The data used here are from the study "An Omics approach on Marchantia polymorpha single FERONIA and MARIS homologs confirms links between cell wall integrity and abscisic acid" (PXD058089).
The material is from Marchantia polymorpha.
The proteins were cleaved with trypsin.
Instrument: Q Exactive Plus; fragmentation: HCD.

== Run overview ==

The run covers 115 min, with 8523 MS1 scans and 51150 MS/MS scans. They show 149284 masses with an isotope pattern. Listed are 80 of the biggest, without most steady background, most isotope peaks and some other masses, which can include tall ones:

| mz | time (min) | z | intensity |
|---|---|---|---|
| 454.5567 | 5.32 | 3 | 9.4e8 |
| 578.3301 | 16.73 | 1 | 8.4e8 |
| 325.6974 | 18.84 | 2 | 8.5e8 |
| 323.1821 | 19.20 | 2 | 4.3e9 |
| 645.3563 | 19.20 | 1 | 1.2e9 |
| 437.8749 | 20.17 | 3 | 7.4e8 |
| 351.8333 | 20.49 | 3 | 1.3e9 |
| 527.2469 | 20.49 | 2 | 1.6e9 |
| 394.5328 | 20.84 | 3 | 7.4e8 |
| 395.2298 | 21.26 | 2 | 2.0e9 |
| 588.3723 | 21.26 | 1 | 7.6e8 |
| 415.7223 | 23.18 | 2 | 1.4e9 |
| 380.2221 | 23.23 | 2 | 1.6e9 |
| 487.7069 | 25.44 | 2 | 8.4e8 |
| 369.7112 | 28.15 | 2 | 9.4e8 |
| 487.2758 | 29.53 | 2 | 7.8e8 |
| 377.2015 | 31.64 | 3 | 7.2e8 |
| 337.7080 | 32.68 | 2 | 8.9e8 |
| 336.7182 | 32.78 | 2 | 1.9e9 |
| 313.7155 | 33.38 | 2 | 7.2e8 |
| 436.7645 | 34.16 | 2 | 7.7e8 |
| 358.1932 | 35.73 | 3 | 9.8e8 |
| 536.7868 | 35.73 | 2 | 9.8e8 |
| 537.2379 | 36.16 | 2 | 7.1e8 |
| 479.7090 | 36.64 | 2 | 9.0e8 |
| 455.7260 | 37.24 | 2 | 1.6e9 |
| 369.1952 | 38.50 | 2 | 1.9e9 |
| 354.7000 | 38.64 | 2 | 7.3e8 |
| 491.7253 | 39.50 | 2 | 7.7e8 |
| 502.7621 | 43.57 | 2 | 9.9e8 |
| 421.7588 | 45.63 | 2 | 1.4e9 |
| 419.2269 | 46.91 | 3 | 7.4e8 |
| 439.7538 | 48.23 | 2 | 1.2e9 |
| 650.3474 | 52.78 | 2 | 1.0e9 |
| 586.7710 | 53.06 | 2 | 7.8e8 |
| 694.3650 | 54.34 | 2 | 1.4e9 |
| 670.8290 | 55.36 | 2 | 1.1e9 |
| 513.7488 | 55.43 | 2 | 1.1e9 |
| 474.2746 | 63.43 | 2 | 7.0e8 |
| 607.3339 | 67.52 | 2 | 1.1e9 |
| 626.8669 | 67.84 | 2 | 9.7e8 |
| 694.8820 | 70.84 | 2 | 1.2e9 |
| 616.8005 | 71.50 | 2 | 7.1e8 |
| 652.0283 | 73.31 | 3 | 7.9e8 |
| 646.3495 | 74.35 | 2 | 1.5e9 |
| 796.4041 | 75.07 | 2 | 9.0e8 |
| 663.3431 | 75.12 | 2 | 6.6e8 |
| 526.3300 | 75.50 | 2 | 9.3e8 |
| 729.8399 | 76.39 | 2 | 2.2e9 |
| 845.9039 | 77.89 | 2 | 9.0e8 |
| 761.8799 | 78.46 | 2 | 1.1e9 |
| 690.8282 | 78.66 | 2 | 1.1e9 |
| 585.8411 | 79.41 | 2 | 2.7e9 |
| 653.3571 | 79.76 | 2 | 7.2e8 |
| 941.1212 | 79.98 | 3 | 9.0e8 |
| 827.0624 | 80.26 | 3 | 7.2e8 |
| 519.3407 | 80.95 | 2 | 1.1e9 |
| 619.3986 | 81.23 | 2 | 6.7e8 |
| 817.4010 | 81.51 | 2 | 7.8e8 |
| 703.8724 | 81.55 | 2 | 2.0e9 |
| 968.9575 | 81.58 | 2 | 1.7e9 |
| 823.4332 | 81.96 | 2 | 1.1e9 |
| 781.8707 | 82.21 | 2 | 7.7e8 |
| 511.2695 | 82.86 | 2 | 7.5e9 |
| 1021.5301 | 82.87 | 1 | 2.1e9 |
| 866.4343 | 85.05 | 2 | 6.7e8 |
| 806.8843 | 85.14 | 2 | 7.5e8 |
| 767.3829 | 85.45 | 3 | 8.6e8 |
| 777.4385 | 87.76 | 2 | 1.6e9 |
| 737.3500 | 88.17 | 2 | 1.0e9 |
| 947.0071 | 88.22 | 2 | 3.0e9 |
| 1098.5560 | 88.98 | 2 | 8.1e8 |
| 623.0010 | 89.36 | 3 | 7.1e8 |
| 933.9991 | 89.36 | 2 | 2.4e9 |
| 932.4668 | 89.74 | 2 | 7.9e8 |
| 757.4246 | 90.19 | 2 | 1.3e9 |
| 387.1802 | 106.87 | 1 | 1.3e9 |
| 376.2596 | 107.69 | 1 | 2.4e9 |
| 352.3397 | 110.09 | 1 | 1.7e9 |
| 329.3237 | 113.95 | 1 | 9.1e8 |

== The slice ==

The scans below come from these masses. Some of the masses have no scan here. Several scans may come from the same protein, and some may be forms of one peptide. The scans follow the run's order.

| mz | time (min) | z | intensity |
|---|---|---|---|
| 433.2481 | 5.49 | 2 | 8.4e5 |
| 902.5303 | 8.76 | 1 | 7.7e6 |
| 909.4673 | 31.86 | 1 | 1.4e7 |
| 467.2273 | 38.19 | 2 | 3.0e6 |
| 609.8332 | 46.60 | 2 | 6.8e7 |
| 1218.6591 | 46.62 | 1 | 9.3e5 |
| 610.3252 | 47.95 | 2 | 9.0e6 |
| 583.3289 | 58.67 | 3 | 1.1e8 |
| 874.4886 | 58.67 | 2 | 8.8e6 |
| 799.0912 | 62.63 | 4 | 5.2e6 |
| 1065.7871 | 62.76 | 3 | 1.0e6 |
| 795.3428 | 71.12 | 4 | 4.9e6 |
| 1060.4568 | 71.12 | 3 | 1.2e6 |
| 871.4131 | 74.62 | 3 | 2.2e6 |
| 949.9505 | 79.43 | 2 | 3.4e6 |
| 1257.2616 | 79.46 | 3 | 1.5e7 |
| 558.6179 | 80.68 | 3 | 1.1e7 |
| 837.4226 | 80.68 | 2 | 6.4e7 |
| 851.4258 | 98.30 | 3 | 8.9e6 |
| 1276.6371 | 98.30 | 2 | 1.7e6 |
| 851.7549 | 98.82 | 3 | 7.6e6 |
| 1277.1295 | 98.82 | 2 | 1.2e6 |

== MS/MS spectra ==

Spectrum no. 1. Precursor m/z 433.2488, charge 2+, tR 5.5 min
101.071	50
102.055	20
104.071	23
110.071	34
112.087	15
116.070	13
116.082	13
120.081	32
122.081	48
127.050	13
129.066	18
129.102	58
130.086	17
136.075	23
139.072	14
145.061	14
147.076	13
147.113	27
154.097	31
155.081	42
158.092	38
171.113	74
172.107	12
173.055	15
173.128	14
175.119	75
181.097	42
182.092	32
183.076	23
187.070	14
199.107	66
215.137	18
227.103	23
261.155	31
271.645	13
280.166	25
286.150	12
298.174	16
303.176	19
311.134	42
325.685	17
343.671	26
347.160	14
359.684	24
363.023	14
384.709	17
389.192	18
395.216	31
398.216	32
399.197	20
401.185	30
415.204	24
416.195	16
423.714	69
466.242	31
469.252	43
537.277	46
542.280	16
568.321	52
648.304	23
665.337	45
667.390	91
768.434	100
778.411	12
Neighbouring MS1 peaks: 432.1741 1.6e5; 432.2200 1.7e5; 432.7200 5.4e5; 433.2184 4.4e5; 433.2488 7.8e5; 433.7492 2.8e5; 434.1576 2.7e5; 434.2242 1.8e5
Matched peaks:
| m/z | ion |
|---|---|
| 110.07 | imm(H) |
| 129.10 | y1-H2O |
| 130.09 | y1-NH3 |
| 147.11 | y1 |
| 171.11 | a2 |
| 181.10 | b2-H2O |
| 199.11 | b2 |
| 261.16 | y3 |
| 280.17 | b3-H2O |
| 298.17 | b3 |
| 303.18 | b6²⁺ |
| 325.69 | y7-NH3²⁺ |
| 398.22 | y4 |
| 469.25 | y5 |
| 568.32 | y6 |
| 667.39 | y7 |
| 768.43 | y8 |
Possible peptides: {"PTVVAHGGK": 0.99}

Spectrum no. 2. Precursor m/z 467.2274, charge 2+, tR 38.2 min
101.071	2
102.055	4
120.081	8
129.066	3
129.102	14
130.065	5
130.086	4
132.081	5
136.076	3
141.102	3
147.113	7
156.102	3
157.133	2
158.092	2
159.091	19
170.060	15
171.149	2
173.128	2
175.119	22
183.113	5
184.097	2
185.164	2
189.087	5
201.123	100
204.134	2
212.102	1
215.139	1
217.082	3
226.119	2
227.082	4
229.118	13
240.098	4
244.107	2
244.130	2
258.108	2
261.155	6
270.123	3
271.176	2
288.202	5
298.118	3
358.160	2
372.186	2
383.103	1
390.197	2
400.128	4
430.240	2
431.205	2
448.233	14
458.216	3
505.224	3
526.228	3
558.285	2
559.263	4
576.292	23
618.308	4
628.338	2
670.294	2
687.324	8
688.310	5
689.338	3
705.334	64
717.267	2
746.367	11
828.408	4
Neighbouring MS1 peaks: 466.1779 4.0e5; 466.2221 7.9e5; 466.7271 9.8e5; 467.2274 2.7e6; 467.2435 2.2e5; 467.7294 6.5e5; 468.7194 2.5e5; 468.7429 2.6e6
Matched peaks:
| m/z | ion |
|---|---|
| 101.07 | imm(Q) |
| 102.06 | imm(E) |
| 158.09 | y1-NH3 |
| 175.12 | y1 |
| 201.12 | a2 |
| 229.12 | b2 |
| 240.10 | internal EQ-H2O |
| 258.11 | internal EQ |
| 271.18 | y2-NH3 |
| 288.20 | y2 |
| 358.16 | b3 |
| 431.21 | y3-NH3 |
| 448.23 | y3 |
| 458.22 | precursor-H2O²⁺ |
| 558.29 | y4-H2O |
| 559.26 | y4-NH3 |
| 576.29 | y4 |
| 687.32 | y5-H2O |
| 688.31 | y5-NH3 |
| 705.33 | y5 |
Possible peptides: {"DIEQC(cam)IR": 0.99}

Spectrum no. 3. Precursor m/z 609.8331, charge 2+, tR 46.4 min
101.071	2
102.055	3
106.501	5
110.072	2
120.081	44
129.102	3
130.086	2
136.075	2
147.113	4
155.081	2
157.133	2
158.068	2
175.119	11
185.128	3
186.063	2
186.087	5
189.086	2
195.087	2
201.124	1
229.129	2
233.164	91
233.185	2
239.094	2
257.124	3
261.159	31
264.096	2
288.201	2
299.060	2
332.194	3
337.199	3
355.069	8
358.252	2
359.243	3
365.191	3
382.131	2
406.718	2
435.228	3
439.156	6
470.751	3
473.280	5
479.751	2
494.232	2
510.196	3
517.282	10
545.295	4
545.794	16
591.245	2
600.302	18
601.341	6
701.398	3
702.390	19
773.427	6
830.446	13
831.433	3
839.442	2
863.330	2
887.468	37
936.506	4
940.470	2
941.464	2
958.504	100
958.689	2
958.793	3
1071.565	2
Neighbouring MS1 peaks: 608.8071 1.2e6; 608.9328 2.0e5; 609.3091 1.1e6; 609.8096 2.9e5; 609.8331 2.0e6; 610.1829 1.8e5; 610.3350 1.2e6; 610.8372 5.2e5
Matched peaks:
| m/z | ion |
|---|---|
| 101.07 | imm(Q) |
| 120.08 | imm(F) |
| 157.13 | internal IA-CO |
| 175.12 | y1 |
| 185.13 | internal IA |
| 186.09 | internal NA |
| 233.16 | a2 |
| 257.12 | internal AGGA |
| 261.16 | b2 |
| 288.20 | y2 |
| 332.19 | b3 |
| 359.24 | y3 |
| 406.72 | y8-H2O²⁺ |
| 435.23 | y9-H2O²⁺ |
| 470.75 | y10-H2O²⁺ |
| 473.28 | y4 |
| 479.75 | y10²⁺ |
| 517.28 | b6 |
| 600.30 | b7-H2O |
| 601.34 | y5 |
| 702.39 | y6 |
| 773.43 | y7 |
| 830.45 | y8 |
| 887.47 | y9 |
| 941.46 | y10-NH3 |
| 958.50 | y10 |
Possible peptides: {"FIAGGATQNAIR": 0.99}

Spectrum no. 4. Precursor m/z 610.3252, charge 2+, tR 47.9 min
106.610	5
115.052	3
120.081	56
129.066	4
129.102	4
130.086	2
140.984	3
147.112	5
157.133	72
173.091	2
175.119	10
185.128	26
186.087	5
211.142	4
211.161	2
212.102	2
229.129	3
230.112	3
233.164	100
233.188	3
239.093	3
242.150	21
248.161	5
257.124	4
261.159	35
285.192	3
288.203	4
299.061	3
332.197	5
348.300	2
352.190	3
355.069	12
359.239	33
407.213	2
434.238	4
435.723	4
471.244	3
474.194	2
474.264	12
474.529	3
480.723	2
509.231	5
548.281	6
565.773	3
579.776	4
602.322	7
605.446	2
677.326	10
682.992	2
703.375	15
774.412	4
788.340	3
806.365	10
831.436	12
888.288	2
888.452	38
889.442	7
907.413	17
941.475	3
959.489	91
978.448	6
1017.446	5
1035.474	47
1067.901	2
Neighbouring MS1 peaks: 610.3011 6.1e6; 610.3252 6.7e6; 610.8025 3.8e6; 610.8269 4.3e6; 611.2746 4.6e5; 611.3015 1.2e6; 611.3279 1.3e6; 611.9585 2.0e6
Against scan 3, this peptide measures about 0.98 Da heavier. Recurring here: scan 3's b2, b3, y1, y2 and y3. Shifted by that mass: that scan's y4 to 474.26, y5 to 602.32, y6 to 703.38, y7 to 774.41, y8 to 831.44.
Matched peaks:
| m/z | ion |
|---|---|
| 120.08 | imm(F) |
| 129.07 | internal AG |
| 157.13 | internal IA-CO |
| 173.09 | internal AT |
| 175.12 | y1 |
| 185.13 | internal IA |
| 186.09 | internal AGG |
| 212.10 | internal TQ-H2O |
| 230.11 | internal TQ |
| 233.16 | a2 |
| 242.15 | internal IAG |
| 257.12 | internal AGGA |
| 261.16 | b2 |
| 288.20 | y2 |
| 332.20 | b3 |
| 352.19 | y6²⁺ |
| 359.24 | y3 |
| 407.21 | y8-H2O²⁺ |
| 435.72 | y9-H2O²⁺ |
| 471.24 | y10-H2O²⁺ |
| 474.26 | y4 |
| 602.32 | y5 |
| 703.38 | y6 |
| 774.41 | y7 |
| 831.44 | y8 |
| 888.45 | y9 |
| 941.48 | y10-H2O |
| 959.49 | y10 |
Possible peptides: {"FIAGGATQN(deam)AIR": 0.98}

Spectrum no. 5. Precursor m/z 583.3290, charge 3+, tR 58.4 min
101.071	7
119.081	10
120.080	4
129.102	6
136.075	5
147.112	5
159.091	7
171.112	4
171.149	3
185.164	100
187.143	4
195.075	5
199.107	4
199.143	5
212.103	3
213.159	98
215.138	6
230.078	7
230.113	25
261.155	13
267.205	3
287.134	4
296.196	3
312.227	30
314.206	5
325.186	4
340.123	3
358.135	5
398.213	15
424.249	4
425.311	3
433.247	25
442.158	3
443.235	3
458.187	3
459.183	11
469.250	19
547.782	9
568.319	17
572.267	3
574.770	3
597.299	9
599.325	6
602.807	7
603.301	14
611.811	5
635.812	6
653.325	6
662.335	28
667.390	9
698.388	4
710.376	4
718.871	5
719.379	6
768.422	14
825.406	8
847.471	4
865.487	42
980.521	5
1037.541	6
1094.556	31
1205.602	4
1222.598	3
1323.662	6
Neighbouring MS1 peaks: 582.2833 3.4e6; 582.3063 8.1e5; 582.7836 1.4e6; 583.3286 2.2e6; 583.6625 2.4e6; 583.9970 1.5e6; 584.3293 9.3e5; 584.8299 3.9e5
Against scan 1, this peptide measures about 882.48 Da heavier. Shared peaks include scan 1's y1, y3, y4, y5, y6 and y7.
Matched peaks:
| m/z | ion |
|---|---|
| 101.07 | imm(Q) |
| 129.10 | y1-H2O |
| 147.11 | y1 |
| 171.11 | internal VA |
| 171.15 | internal VV-CO |
| 185.16 | a2 |
| 187.14 | internal IT-CO |
| 199.11 | internal PT |
| 199.14 | internal VV |
| 212.10 | internal TQ-H2O |
| 213.16 | b2 |
| 215.14 | internal IT |
| 230.08 | internal GGD |
| 230.11 | internal TQ |
| 261.16 | y3 |
| 287.13 | internal TQG |
| 296.20 | internal VIT-H2O |
| 312.23 | b3 |
| 314.21 | internal VIT |
| 358.14 | internal QGGD |
| 398.21 | y4 |
| 425.31 | b4 |
| 433.25 | y9²⁺ |
| 469.25 | y5 |
| 547.78 | y12²⁺ |
| 568.32 | y6 |
| 602.81 | y13-H2O²⁺ |
| 603.30 | y13-NH3²⁺ |
| 611.81 | y13²⁺ |
| 653.33 | y14-H2O²⁺ |
| 662.34 | y14²⁺ |
| 667.39 | y7 |
| 718.87 | y15²⁺ |
| 847.47 | y9-H2O |
| 865.49 | y9 |
| 980.52 | y10 |
| 1037.54 | y11 |
| 1094.56 | y12 |
| 1323.66 | y14 |
Possible peptides: {"IVVITQGGDPTVVAHGGK": 0.99}

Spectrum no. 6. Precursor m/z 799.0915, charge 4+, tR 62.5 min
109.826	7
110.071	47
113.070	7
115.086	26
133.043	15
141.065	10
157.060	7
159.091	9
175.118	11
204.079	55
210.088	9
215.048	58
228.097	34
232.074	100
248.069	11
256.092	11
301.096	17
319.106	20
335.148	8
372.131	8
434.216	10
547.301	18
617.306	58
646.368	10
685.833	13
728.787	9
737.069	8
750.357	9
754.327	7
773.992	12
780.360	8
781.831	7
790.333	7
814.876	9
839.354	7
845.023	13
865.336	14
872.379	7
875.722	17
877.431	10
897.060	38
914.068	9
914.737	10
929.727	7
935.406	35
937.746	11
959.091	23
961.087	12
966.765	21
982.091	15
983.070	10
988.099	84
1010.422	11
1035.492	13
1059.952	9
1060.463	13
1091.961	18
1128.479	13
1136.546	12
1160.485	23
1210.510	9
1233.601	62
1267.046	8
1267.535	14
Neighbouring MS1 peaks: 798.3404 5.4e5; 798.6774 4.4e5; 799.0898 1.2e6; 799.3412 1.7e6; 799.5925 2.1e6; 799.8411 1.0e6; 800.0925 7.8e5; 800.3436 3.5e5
Matched peaks:
| m/z | ion |
|---|---|
| 110.07 | imm(H) |
| 133.04 | imm(C(cam)) |
| 175.12 | y1 |
| 204.08 | a2 |
| 232.07 | b2 |
| 248.07 | internal C(cam)S |
| 301.10 | b3-H2O |
| 319.11 | b3 |
| 335.15 | y2 |
| 372.13 | b4-H2O |
| 434.22 | y3 |
| 547.30 | y4 |
| 617.31 | y11²⁺ |
| 646.37 | y5 |
| 685.83 | y12²⁺ |
| 750.36 | y13²⁺ |
| 773.99 | y19³⁺ |
| 814.88 | y14²⁺ |
| 845.02 | y21³⁺ |
| 872.38 | y15²⁺ |
| 877.43 | y7 |
| 897.06 | y23³⁺ |
| 935.41 | y24³⁺ |
| 959.09 | y25³⁺ |
| 988.10 | y26³⁺ |
| 1010.42 | y17²⁺ |
| 1035.49 | y9 |
| 1091.96 | y18²⁺ |
| 1136.55 | y10 |
| 1160.49 | y19²⁺ |
| 1233.60 | y11 |
| 1267.05 | y21²⁺ |
Possible peptides: {"AC(cam)SADGVNVHYM(ox)EDEEHPTGTC(cam)AVLVC(cam)R": 0.99}

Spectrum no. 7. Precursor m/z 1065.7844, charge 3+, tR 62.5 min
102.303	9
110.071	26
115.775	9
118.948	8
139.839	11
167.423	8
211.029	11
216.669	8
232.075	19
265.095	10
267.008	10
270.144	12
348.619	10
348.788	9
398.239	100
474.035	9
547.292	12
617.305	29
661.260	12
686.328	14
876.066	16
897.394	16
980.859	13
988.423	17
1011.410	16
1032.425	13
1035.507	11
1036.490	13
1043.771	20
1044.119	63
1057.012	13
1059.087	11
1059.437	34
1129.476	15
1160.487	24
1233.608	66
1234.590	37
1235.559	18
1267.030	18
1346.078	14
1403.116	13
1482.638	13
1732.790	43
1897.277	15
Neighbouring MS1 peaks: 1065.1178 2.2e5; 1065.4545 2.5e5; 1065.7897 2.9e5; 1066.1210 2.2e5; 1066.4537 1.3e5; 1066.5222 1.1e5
Matched peaks:
| m/z | ion |
|---|---|
| 110.07 | imm(H) |
| 232.08 | b2 |
| 547.29 | y4 |
| 617.31 | y11²⁺ |
| 661.26 | b7 |
| 980.86 | b17²⁺ |
| 1035.51 | y9 |
| 1059.44 | precursor-NH3³⁺ |
| 1160.49 | y19²⁺ |
| 1233.61 | y11 |
| 1267.03 | y21²⁺ |
Possible peptides: {"AC(cam)SADGVNVHYM(ox)EDEEHPTGTC(cam)AVLVC(cam)R isolated at M+2": 0.50, "AC(cam)SADGVN(deam)VHYM(ox)EDEEHPTGTC(cam)AVLVC(cam)R isolated at M+1": 0.05}
Either deamidation, or the instrument picked a heavier isotope.

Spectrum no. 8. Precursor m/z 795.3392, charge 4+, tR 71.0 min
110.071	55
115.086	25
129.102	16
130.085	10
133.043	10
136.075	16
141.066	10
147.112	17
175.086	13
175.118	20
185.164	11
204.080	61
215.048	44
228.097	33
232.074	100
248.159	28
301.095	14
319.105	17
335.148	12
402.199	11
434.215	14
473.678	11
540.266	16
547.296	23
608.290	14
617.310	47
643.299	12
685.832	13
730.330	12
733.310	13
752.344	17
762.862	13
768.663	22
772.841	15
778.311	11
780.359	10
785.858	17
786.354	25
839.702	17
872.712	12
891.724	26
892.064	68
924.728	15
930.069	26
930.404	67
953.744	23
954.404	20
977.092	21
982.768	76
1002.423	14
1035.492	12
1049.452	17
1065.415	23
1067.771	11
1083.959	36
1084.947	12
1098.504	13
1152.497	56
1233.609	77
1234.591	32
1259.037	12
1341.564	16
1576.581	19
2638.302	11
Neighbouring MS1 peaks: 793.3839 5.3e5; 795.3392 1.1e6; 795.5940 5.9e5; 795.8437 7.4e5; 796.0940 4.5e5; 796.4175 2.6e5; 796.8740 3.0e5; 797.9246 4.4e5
Matched peaks:
| m/z | ion |
|---|---|
| 110.07 | imm(H) |
| 133.04 | imm(C(cam)) |
| 136.08 | imm(Y) |
| 175.12 | y1 |
| 204.08 | a2 |
| 232.07 | b2 |
| 301.10 | b3-H2O |
| 319.11 | b3 |
| 335.15 | y2 |
| 434.22 | y3 |
| 547.30 | y4 |
| 617.31 | y11²⁺ |
| 685.83 | y12²⁺ |
| 768.66 | y19³⁺ |
| 892.06 | y23³⁺ |
| 930.40 | y24³⁺ |
| 1002.42 | y17²⁺ |
| 1035.49 | y9 |
| 1083.96 | y18²⁺ |
| 1152.50 | y19²⁺ |
| 1233.61 | y11 |
Possible peptides: {"AC(cam)SADGVN(deam)VHYMEDEEHPTGTC(cam)AVLVC(cam)R": 0.50, "AC(cam)SADGVNVHYMEDEEHPTGTC(cam)AVLVC(cam)R isolated at M+1": 0.40}
Either deamidation, or the instrument picked a heavier isotope.

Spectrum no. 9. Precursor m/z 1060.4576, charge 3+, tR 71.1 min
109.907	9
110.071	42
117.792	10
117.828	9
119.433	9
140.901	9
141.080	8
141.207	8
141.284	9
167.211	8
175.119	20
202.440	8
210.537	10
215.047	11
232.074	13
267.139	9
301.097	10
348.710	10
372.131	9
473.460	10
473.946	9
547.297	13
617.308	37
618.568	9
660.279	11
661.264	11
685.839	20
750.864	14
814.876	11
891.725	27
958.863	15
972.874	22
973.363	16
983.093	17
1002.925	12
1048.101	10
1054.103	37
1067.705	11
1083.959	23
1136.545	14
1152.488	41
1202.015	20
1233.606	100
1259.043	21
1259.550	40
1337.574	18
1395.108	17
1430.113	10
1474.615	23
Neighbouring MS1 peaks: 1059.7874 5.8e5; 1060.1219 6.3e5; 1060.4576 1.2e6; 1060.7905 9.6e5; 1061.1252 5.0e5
Matched peaks:
| m/z | ion |
|---|---|
| 110.07 | imm(H) |
| 175.12 | y1 |
| 232.07 | b2 |
| 301.10 | b3-H2O |
| 372.13 | b4-H2O |
| 547.30 | y4 |
| 617.31 | y11²⁺ |
| 661.26 | b7 |
| 685.84 | y12²⁺ |
| 814.88 | y14²⁺ |
| 972.87 | b17²⁺ |
| 1054.10 | precursor-NH3³⁺ |
| 1083.96 | y18²⁺ |
| 1136.55 | y10 |
| 1152.49 | y19²⁺ |
| 1202.02 | y20²⁺ |
| 1233.61 | y11 |
| 1259.04 | y21²⁺ |
| 1259.55 | y21²⁺ 13C |
| 1430.11 | y25²⁺ |
Possible peptides: {"AC(cam)SADGVNVHYMEDEEHPTGTC(cam)AVLVC(cam)R isolated at M+2": 0.85}

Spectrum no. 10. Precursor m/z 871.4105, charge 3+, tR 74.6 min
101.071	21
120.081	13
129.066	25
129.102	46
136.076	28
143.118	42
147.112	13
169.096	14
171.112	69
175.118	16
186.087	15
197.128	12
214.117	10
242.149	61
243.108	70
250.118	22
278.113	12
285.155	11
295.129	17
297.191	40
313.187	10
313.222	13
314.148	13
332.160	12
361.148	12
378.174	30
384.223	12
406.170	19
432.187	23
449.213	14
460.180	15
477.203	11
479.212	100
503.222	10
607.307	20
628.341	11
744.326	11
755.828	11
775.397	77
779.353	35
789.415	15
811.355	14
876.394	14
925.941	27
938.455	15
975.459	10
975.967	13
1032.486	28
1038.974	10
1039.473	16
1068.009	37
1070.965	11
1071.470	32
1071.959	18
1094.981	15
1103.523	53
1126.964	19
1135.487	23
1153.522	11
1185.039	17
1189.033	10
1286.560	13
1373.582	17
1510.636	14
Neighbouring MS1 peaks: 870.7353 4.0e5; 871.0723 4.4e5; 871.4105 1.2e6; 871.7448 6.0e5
Matched peaks:
| m/z | ion |
|---|---|
| 101.07 | a2 |
| 120.08 | imm(F) |
| 129.07 | b2 |
| 136.08 | imm(Y) |
| 169.10 | internal PA |
| 186.09 | internal AN |
| 214.12 | internal NV |
| 242.15 | internal IQ |
| 243.11 | b3 |
| 250.12 | internal NY-CO |
| 278.11 | internal NY |
| 285.16 | internal ANV |
| 295.13 | y2 |
| 297.19 | internal PAK |
| 313.19 | internal NVV |
| 332.16 | internal YPA |
| 378.17 | a4 |
| 384.22 | internal ANVV |
| 406.17 | b4 |
| 449.21 | a5 |
| 460.18 | b5-NH3 |
| 477.20 | b5 |
| 479.21 | y4 |
| 607.31 | y5 |
| 628.34 | internal PAKPSF |
| 744.33 | b8-NH3 |
| 755.83 | y13²⁺ |
| 775.40 | y7 |
| 811.36 | y14-NH3²⁺ |
| 876.39 | y15²⁺ |
| 925.94 | y16²⁺ |
| 938.46 | y8 |
| 975.46 | y17²⁺ |
| 975.97 | y17²⁺ 13C |
| 1032.49 | y18²⁺ |
| 1068.01 | y19²⁺ |
| 1103.52 | y20²⁺ |
| 1185.04 | y21²⁺ |
| 1286.56 | y11 |
| 1373.58 | y12 |
| 1510.64 | y13 |
Possible peptides: {"GANYAANVVIQHSSC(cam)TYPAKPSFE isolated at M+1": 0.99}

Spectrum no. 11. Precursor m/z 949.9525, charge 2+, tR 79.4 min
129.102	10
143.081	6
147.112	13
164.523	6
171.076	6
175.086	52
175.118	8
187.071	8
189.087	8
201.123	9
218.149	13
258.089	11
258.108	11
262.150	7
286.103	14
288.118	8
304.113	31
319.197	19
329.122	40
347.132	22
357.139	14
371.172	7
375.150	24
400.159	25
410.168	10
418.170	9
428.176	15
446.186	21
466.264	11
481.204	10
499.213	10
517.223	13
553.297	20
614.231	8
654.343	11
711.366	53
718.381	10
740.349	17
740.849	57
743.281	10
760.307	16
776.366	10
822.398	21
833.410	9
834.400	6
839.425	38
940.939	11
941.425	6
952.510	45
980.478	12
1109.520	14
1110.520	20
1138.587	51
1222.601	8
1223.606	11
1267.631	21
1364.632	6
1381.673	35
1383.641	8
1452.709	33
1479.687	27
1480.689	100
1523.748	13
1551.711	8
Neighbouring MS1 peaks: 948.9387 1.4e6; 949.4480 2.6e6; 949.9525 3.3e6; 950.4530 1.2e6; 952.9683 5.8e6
Matched peaks:
| m/z | ion |
|---|---|
| 129.10 | y1-H2O |
| 143.08 | internal AA |
| 147.11 | y1 |
| 171.08 | b2-H2O |
| 187.07 | internal DA |
| 189.09 | b2 |
| 201.12 | y2-NH3 |
| 218.15 | y2 |
| 258.11 | internal DAA |
| 286.10 | b3-H2O |
| 288.12 | internal TDA |
| 304.11 | b3 |
| 319.20 | y3 |
| 357.14 | b4-H2O |
| 375.15 | b4 |
| 428.18 | b5-H2O |
| 446.19 | b5 |
| 466.26 | y4 |
| 499.21 | b6-H2O |
| 517.22 | b6 |
| 553.30 | y5 |
| 654.34 | y6 |
| 711.37 | y7 |
| 743.28 | b8-NH3 |
| 760.31 | b8 |
| 822.40 | y8-NH3 |
| 839.43 | y8 |
| 940.94 | precursor-NH3²⁺ |
| 952.51 | y9 |
| 1138.59 | y10 |
| 1267.63 | y11 |
| 1381.67 | y12 |
| 1452.71 | y13 |
| 1523.75 | y14 |
Possible peptides: {"STDAAANEWLQGTSFTAK isolated at M+1": 0.99}

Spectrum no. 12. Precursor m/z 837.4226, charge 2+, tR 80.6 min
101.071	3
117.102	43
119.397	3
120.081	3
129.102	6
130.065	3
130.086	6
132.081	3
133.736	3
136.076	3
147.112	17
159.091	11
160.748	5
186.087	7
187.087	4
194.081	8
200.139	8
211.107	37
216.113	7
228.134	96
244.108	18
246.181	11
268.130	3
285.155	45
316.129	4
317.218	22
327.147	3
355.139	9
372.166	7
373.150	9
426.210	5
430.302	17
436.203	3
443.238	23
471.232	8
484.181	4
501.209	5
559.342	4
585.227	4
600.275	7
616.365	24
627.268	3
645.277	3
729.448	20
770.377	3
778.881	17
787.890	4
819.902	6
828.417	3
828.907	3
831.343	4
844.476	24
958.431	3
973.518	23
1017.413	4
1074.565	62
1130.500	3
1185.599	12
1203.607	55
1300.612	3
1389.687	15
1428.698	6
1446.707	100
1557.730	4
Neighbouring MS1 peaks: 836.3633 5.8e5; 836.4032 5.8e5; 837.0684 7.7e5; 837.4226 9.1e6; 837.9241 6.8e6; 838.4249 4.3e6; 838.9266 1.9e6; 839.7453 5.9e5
Matched peaks:
| m/z | ion |
|---|---|
| 101.07 | imm(Q) |
| 129.10 | y1-H2O |
| 130.09 | y1-NH3 |
| 147.11 | y1 |
| 159.09 | imm(W) |
| 186.09 | internal QG |
| 200.14 | a2 |
| 211.11 | b2-NH3 |
| 216.11 | internal GW-CO |
| 228.13 | b2 |
| 244.11 | internal GW |
| 246.18 | y2 |
| 268.13 | b3-NH3 |
| 285.16 | b3 |
| 316.13 | internal WE |
| 317.22 | y3 |
| 355.14 | internal GWE-H2O |
| 372.17 | internal QGW |
| 373.15 | internal GWE |
| 430.30 | y4 |
| 443.24 | a4 |
| 471.23 | b4 |
| 501.21 | internal QGWE |
| 559.34 | y5 |
| 600.28 | b5 |
| 616.37 | y6 |
| 729.45 | y7 |
| 778.88 | y14-H2O²⁺ |
| 787.89 | y14²⁺ |
| 828.42 | precursor-H2O²⁺ |
| 828.91 | precursor-NH3²⁺ |
| 844.48 | y8 |
| 973.52 | y9 |
| 1074.57 | y10 |
| 1185.60 | y11-H2O |
| 1203.61 | y11 |
| 1389.69 | y12 |
| 1428.70 | y13-H2O |
| 1446.71 | y13 |
| 1557.73 | y14-NH3 |
Possible peptides: {"VQGWETEDLGEIAVK": 0.99}

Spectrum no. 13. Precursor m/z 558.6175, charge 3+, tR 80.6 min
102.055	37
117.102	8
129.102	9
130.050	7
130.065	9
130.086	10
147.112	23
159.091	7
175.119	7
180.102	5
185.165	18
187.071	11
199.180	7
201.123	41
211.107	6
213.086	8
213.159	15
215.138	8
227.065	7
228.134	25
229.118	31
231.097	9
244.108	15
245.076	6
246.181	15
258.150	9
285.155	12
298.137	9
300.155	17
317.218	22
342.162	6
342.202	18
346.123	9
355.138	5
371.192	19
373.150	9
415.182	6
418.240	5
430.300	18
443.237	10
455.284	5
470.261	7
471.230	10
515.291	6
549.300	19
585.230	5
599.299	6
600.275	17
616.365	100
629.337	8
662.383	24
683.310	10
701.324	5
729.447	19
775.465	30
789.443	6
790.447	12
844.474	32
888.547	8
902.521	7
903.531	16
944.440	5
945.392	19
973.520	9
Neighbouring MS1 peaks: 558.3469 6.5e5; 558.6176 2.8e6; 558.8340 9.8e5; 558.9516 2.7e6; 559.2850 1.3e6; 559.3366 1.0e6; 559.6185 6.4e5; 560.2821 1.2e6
Same neutral mass as scan 12, at another charge and at about the same time. The peaks in common include that scan's y1, y2, y3, y4, y6, y7, y8 and y9.
Matched peaks:
| m/z | ion |
|---|---|
| 102.06 | imm(E) |
| 129.10 | y1-H2O |
| 130.09 | y1-NH3 |
| 147.11 | y1 |
| 159.09 | imm(W) |
| 211.11 | b2-NH3 |
| 228.13 | b2 |
| 246.18 | y2 |
| 285.16 | b3 |
| 300.16 | internal LGE |
| 317.22 | y3 |
| 346.12 | internal TED |
| 355.14 | internal GWE-H2O |
| 371.19 | internal GEIA |
| 373.15 | internal GWE |
| 415.18 | internal EDLG |
| 430.30 | y4 |
| 443.24 | a4 |
| 471.23 | b4 |
| 600.28 | b5 |
| 616.37 | y6 |
| 683.31 | b6-H2O |
| 701.32 | b6 |
| 729.45 | y7 |
| 844.47 | y8 |
| 945.39 | b8 |
| 973.52 | y9 |
Possible peptides: {"VQGWETEDLGEIAVK": 0.99}

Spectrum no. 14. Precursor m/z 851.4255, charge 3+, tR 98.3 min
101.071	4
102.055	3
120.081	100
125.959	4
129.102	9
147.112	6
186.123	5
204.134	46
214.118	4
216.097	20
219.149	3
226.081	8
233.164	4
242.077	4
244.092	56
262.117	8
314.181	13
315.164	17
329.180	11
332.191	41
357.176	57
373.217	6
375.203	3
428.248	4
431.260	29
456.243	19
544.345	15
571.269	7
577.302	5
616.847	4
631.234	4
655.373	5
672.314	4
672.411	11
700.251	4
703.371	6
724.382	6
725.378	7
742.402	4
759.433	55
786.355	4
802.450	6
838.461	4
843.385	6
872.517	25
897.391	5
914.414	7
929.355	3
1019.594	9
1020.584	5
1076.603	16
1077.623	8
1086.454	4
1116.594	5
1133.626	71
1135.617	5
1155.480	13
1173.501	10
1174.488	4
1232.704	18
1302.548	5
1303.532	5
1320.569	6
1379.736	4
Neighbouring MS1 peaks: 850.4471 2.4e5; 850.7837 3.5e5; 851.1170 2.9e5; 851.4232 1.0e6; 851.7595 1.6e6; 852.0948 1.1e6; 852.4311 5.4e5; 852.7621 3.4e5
Matched peaks:
| m/z | ion |
|---|---|
| 101.07 | imm(Q) |
| 102.06 | imm(E) |
| 120.08 | imm(F) |
| 129.10 | y1-H2O |
| 147.11 | y1 |
| 186.12 | y2-H2O |
| 204.13 | y2 |
| 214.12 | internal VGG |
| 216.10 | a2 |
| 226.08 | b2-H2O |
| 244.09 | b2 |
| 262.12 | internal GGF |
| 314.18 | y3-H2O |
| 315.16 | y3-NH3 |
| 329.18 | a3 |
| 332.19 | y3 |
| 357.18 | b3 |
| 375.20 | internal GGFL |
| 428.25 | y8-NH3²⁺ |
| 431.26 | y4 |
| 456.24 | b4 |
| 544.35 | y5 |
| 571.27 | b5 |
| 616.85 | y12²⁺ |
| 655.37 | y6-NH3 |
| 672.31 | b6 |
| 672.41 | y6 |
| 725.38 | y14-NH3²⁺ |
| 742.40 | y7-NH3 |
| 759.43 | y7 |
| 786.36 | b7 |
| 843.39 | b8 |
| 872.52 | y8 |
| 897.39 | b9-NH3 |
| 914.41 | b9 |
| 1019.59 | y9 |
| 1076.60 | y10 |
| 1086.45 | b11 |
| 1116.59 | y11-NH3 |
| 1133.63 | y11 |
| 1155.48 | b12-H2O |
| 1173.50 | b12 |
| 1232.70 | y12 |
| 1302.55 | b13-H2O |
| 1303.53 | b13-NH3 |
| 1320.57 | b13 |
Possible peptides: {"NEIVDTNGAGDSFVGGFLSQLVQGK": 0.99}

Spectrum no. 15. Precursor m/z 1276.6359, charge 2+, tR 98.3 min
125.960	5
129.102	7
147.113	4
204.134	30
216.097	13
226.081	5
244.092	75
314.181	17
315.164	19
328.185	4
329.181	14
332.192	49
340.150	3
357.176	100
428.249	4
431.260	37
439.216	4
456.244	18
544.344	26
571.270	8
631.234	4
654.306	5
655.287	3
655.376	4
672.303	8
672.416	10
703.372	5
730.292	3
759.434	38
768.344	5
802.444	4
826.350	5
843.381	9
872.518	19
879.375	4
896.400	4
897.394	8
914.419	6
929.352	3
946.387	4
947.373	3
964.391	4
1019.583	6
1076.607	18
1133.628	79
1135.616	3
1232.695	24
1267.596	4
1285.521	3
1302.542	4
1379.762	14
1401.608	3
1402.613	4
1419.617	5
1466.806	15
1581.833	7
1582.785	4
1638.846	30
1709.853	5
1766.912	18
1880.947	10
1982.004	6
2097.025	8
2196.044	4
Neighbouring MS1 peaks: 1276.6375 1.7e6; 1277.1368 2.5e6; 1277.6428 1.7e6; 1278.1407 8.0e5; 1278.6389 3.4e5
The same neutral mass as scan 14, in a different charge state and at about the same time. Shared peaks include that scan's y4, y5, y7, y8, y9, y10, y11 and y12.
Matched peaks:
| m/z | ion |
|---|---|
| 129.10 | y1-H2O |
| 147.11 | y1 |
| 204.13 | y2 |
| 216.10 | a2 |
| 226.08 | b2-H2O |
| 244.09 | b2 |
| 314.18 | y3-H2O |
| 315.16 | y3-NH3 |
| 328.19 | internal IVD |
| 329.18 | a3 |
| 332.19 | y3 |
| 340.15 | b3-NH3 |
| 357.18 | b3 |
| 428.25 | a4 |
| 431.26 | y4 |
| 439.22 | b4-NH3 |
| 456.24 | b4 |
| 544.34 | y5 |
| 571.27 | b5 |
| 654.31 | b6-H2O |
| 655.29 | b6-NH3 |
| 655.38 | y6-NH3 |
| 759.43 | y7 |
| 768.34 | b7-H2O |
| 826.35 | b8-NH3 |
| 843.38 | b8 |
| 872.52 | y8 |
| 896.40 | b9-H2O |
| 897.39 | b9-NH3 |
| 914.42 | b9 |
| 1019.58 | y9 |
| 1076.61 | y10 |
| 1133.63 | y11 |
| 1232.70 | y12 |
| 1379.76 | y13 |
| 1402.61 | b14-NH3 |
| 1466.81 | y14 |
| 1581.83 | y15 |
| 1638.85 | y16 |
| 1766.91 | y18 |
| 1880.95 | y19 |
| 1982.00 | y20 |
| 2097.03 | y21 |
Possible peptides: {"NEIVDTNGAGDSFVGGFLSQLVQGK": 0.99}

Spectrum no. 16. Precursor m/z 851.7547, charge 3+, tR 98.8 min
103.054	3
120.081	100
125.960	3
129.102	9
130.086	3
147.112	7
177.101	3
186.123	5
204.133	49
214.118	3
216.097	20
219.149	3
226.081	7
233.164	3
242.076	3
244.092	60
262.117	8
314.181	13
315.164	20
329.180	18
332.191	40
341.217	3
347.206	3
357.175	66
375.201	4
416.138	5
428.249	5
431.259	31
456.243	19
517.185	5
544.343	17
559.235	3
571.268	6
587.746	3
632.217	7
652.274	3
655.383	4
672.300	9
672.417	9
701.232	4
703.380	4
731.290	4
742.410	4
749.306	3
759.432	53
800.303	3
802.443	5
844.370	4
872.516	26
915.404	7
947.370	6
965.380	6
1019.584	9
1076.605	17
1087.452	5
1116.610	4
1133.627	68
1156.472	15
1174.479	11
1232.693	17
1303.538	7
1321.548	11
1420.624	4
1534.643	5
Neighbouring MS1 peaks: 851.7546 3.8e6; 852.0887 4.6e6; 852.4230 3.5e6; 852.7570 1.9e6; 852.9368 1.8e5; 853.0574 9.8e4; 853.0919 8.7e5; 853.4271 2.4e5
Relative to scan 15, this peptide measures about 0.99 Da heavier. Recurring here: that scan's y4, y5, y7, y8, y9, y10, y11 and y12. Moved by the same mass: scan 15's b8 to 844.37, b9 to 915.40.
Matched peaks:
| m/z | ion |
|---|---|
| 120.08 | imm(F) |
| 129.10 | y1-H2O |
| 130.09 | y1-NH3 |
| 147.11 | y1 |
| 186.12 | y2-H2O |
| 204.13 | y2 |
| 214.12 | internal VGG |
| 216.10 | a2 |
| 226.08 | b2-H2O |
| 244.09 | b2 |
| 262.12 | internal GGF |
| 314.18 | y3-H2O |
| 315.16 | y3-NH3 |
| 329.18 | a3 |
| 332.19 | y3 |
| 341.22 | internal QLV |
| 357.18 | b3 |
| 375.20 | internal GGFL |
| 428.25 | y8-NH3²⁺ |
| 431.26 | y4 |
| 456.24 | b4 |
| 544.34 | y5 |
| 571.27 | b5 |
| 742.41 | y7-NH3 |
| 759.43 | y7 |
| 844.37 | b8 |
| 872.52 | y8 |
| 915.40 | b9 |
| 1019.58 | y9 |
| 1076.61 | y10 |
| 1087.45 | b11 |
| 1116.61 | y11-NH3 |
| 1133.63 | y11 |
| 1156.47 | b12-H2O |
| 1174.48 | b12 |
| 1232.69 | y12 |
| 1303.54 | b13-H2O |
| 1321.55 | b13 |
| 1420.62 | b14 |
Possible peptides: {"NEIVDTN(deam)GAGDSFVGGFLSQLVQGK": 0.95}

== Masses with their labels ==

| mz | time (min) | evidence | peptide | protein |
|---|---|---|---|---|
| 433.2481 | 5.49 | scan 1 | PTVVAHGGK | Adenosine kinase (A0A176VX86) |
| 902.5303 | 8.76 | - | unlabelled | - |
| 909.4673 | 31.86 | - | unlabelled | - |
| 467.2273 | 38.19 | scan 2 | DIEQC(cam)IR | Adenosine kinase (A0A176VX86) |
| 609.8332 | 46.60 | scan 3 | FIAGGATQNAIR | Adenosine kinase (A0A176VX86) |
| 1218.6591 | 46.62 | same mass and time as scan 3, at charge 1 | FIAGGATQNAIR | Adenosine kinase (A0A176VX86) |
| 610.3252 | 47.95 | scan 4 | FIAGGATQN(deam)AIR | Adenosine kinase (A0A176VX86) |
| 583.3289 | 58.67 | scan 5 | IVVITQGGDPTVVAHGGK | Adenosine kinase (A0A176VX86) |
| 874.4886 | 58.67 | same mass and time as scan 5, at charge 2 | IVVITQGGDPTVVAHGGK | Adenosine kinase (A0A176VX86) |
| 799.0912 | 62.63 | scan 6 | AC(cam)SADGVNVHYM(ox)EDEEHPTGTC(cam)AVLVC(cam)R | Adenosine kinase (A0A176VX86) |
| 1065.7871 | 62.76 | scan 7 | AC(cam)SADGVNVHYM(ox)EDEEHPTGTC(cam)AVLVC(cam)R isolated at M+2 (only a guess) | Adenosine kinase (A0A176VX86), if the peptide is right |
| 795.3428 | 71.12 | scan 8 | AC(cam)SADGVN(deam)VHYMEDEEHPTGTC(cam)AVLVC(cam)R (uncertain) | Adenosine kinase (A0A176VX86) |
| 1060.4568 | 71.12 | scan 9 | AC(cam)SADGVNVHYMEDEEHPTGTC(cam)AVLVC(cam)R isolated at M+2 | Adenosine kinase (A0A176VX86) |
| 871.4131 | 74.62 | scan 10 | GANYAANVVIQHSSC(cam)TYPAKPSFE isolated at M+1 | Adenosine kinase (A0A176VX86) |
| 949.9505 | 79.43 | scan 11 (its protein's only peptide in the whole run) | STDAAANEWLQGTSFTAK isolated at M+1 | Translocon-associated protein subunit alpha (A0A176VUV7) (rests on one peptide) |
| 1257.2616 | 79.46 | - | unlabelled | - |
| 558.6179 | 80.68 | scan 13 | VQGWETEDLGEIAVK | Adenosine kinase (A0A176VX86) |
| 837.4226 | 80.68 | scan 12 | VQGWETEDLGEIAVK | Adenosine kinase (A0A176VX86) |
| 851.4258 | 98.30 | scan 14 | NEIVDTNGAGDSFVGGFLSQLVQGK | Adenosine kinase (A0A176VX86) |
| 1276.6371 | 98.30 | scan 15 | NEIVDTNGAGDSFVGGFLSQLVQGK | Adenosine kinase (A0A176VX86) |
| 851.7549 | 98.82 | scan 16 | NEIVDTN(deam)GAGDSFVGGFLSQLVQGK | Adenosine kinase (A0A176VX86) |
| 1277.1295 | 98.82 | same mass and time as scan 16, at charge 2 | NEIVDTN(deam)GAGDSFVGGFLSQLVQGK | Adenosine kinase (A0A176VX86) |

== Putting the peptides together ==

- Scans 1, 2, 3, 4, 5, 6, 8, 9, 10, 12, 13, 14, 15 and 16: 8 peptides of Adenosine kinase (AXG93_48s1130, A0A176VX86). These scans cover residues 66-77, 107-134, 237-251, 265-282 and 294-349 of its 349 residues. Scan 7 may belong here too.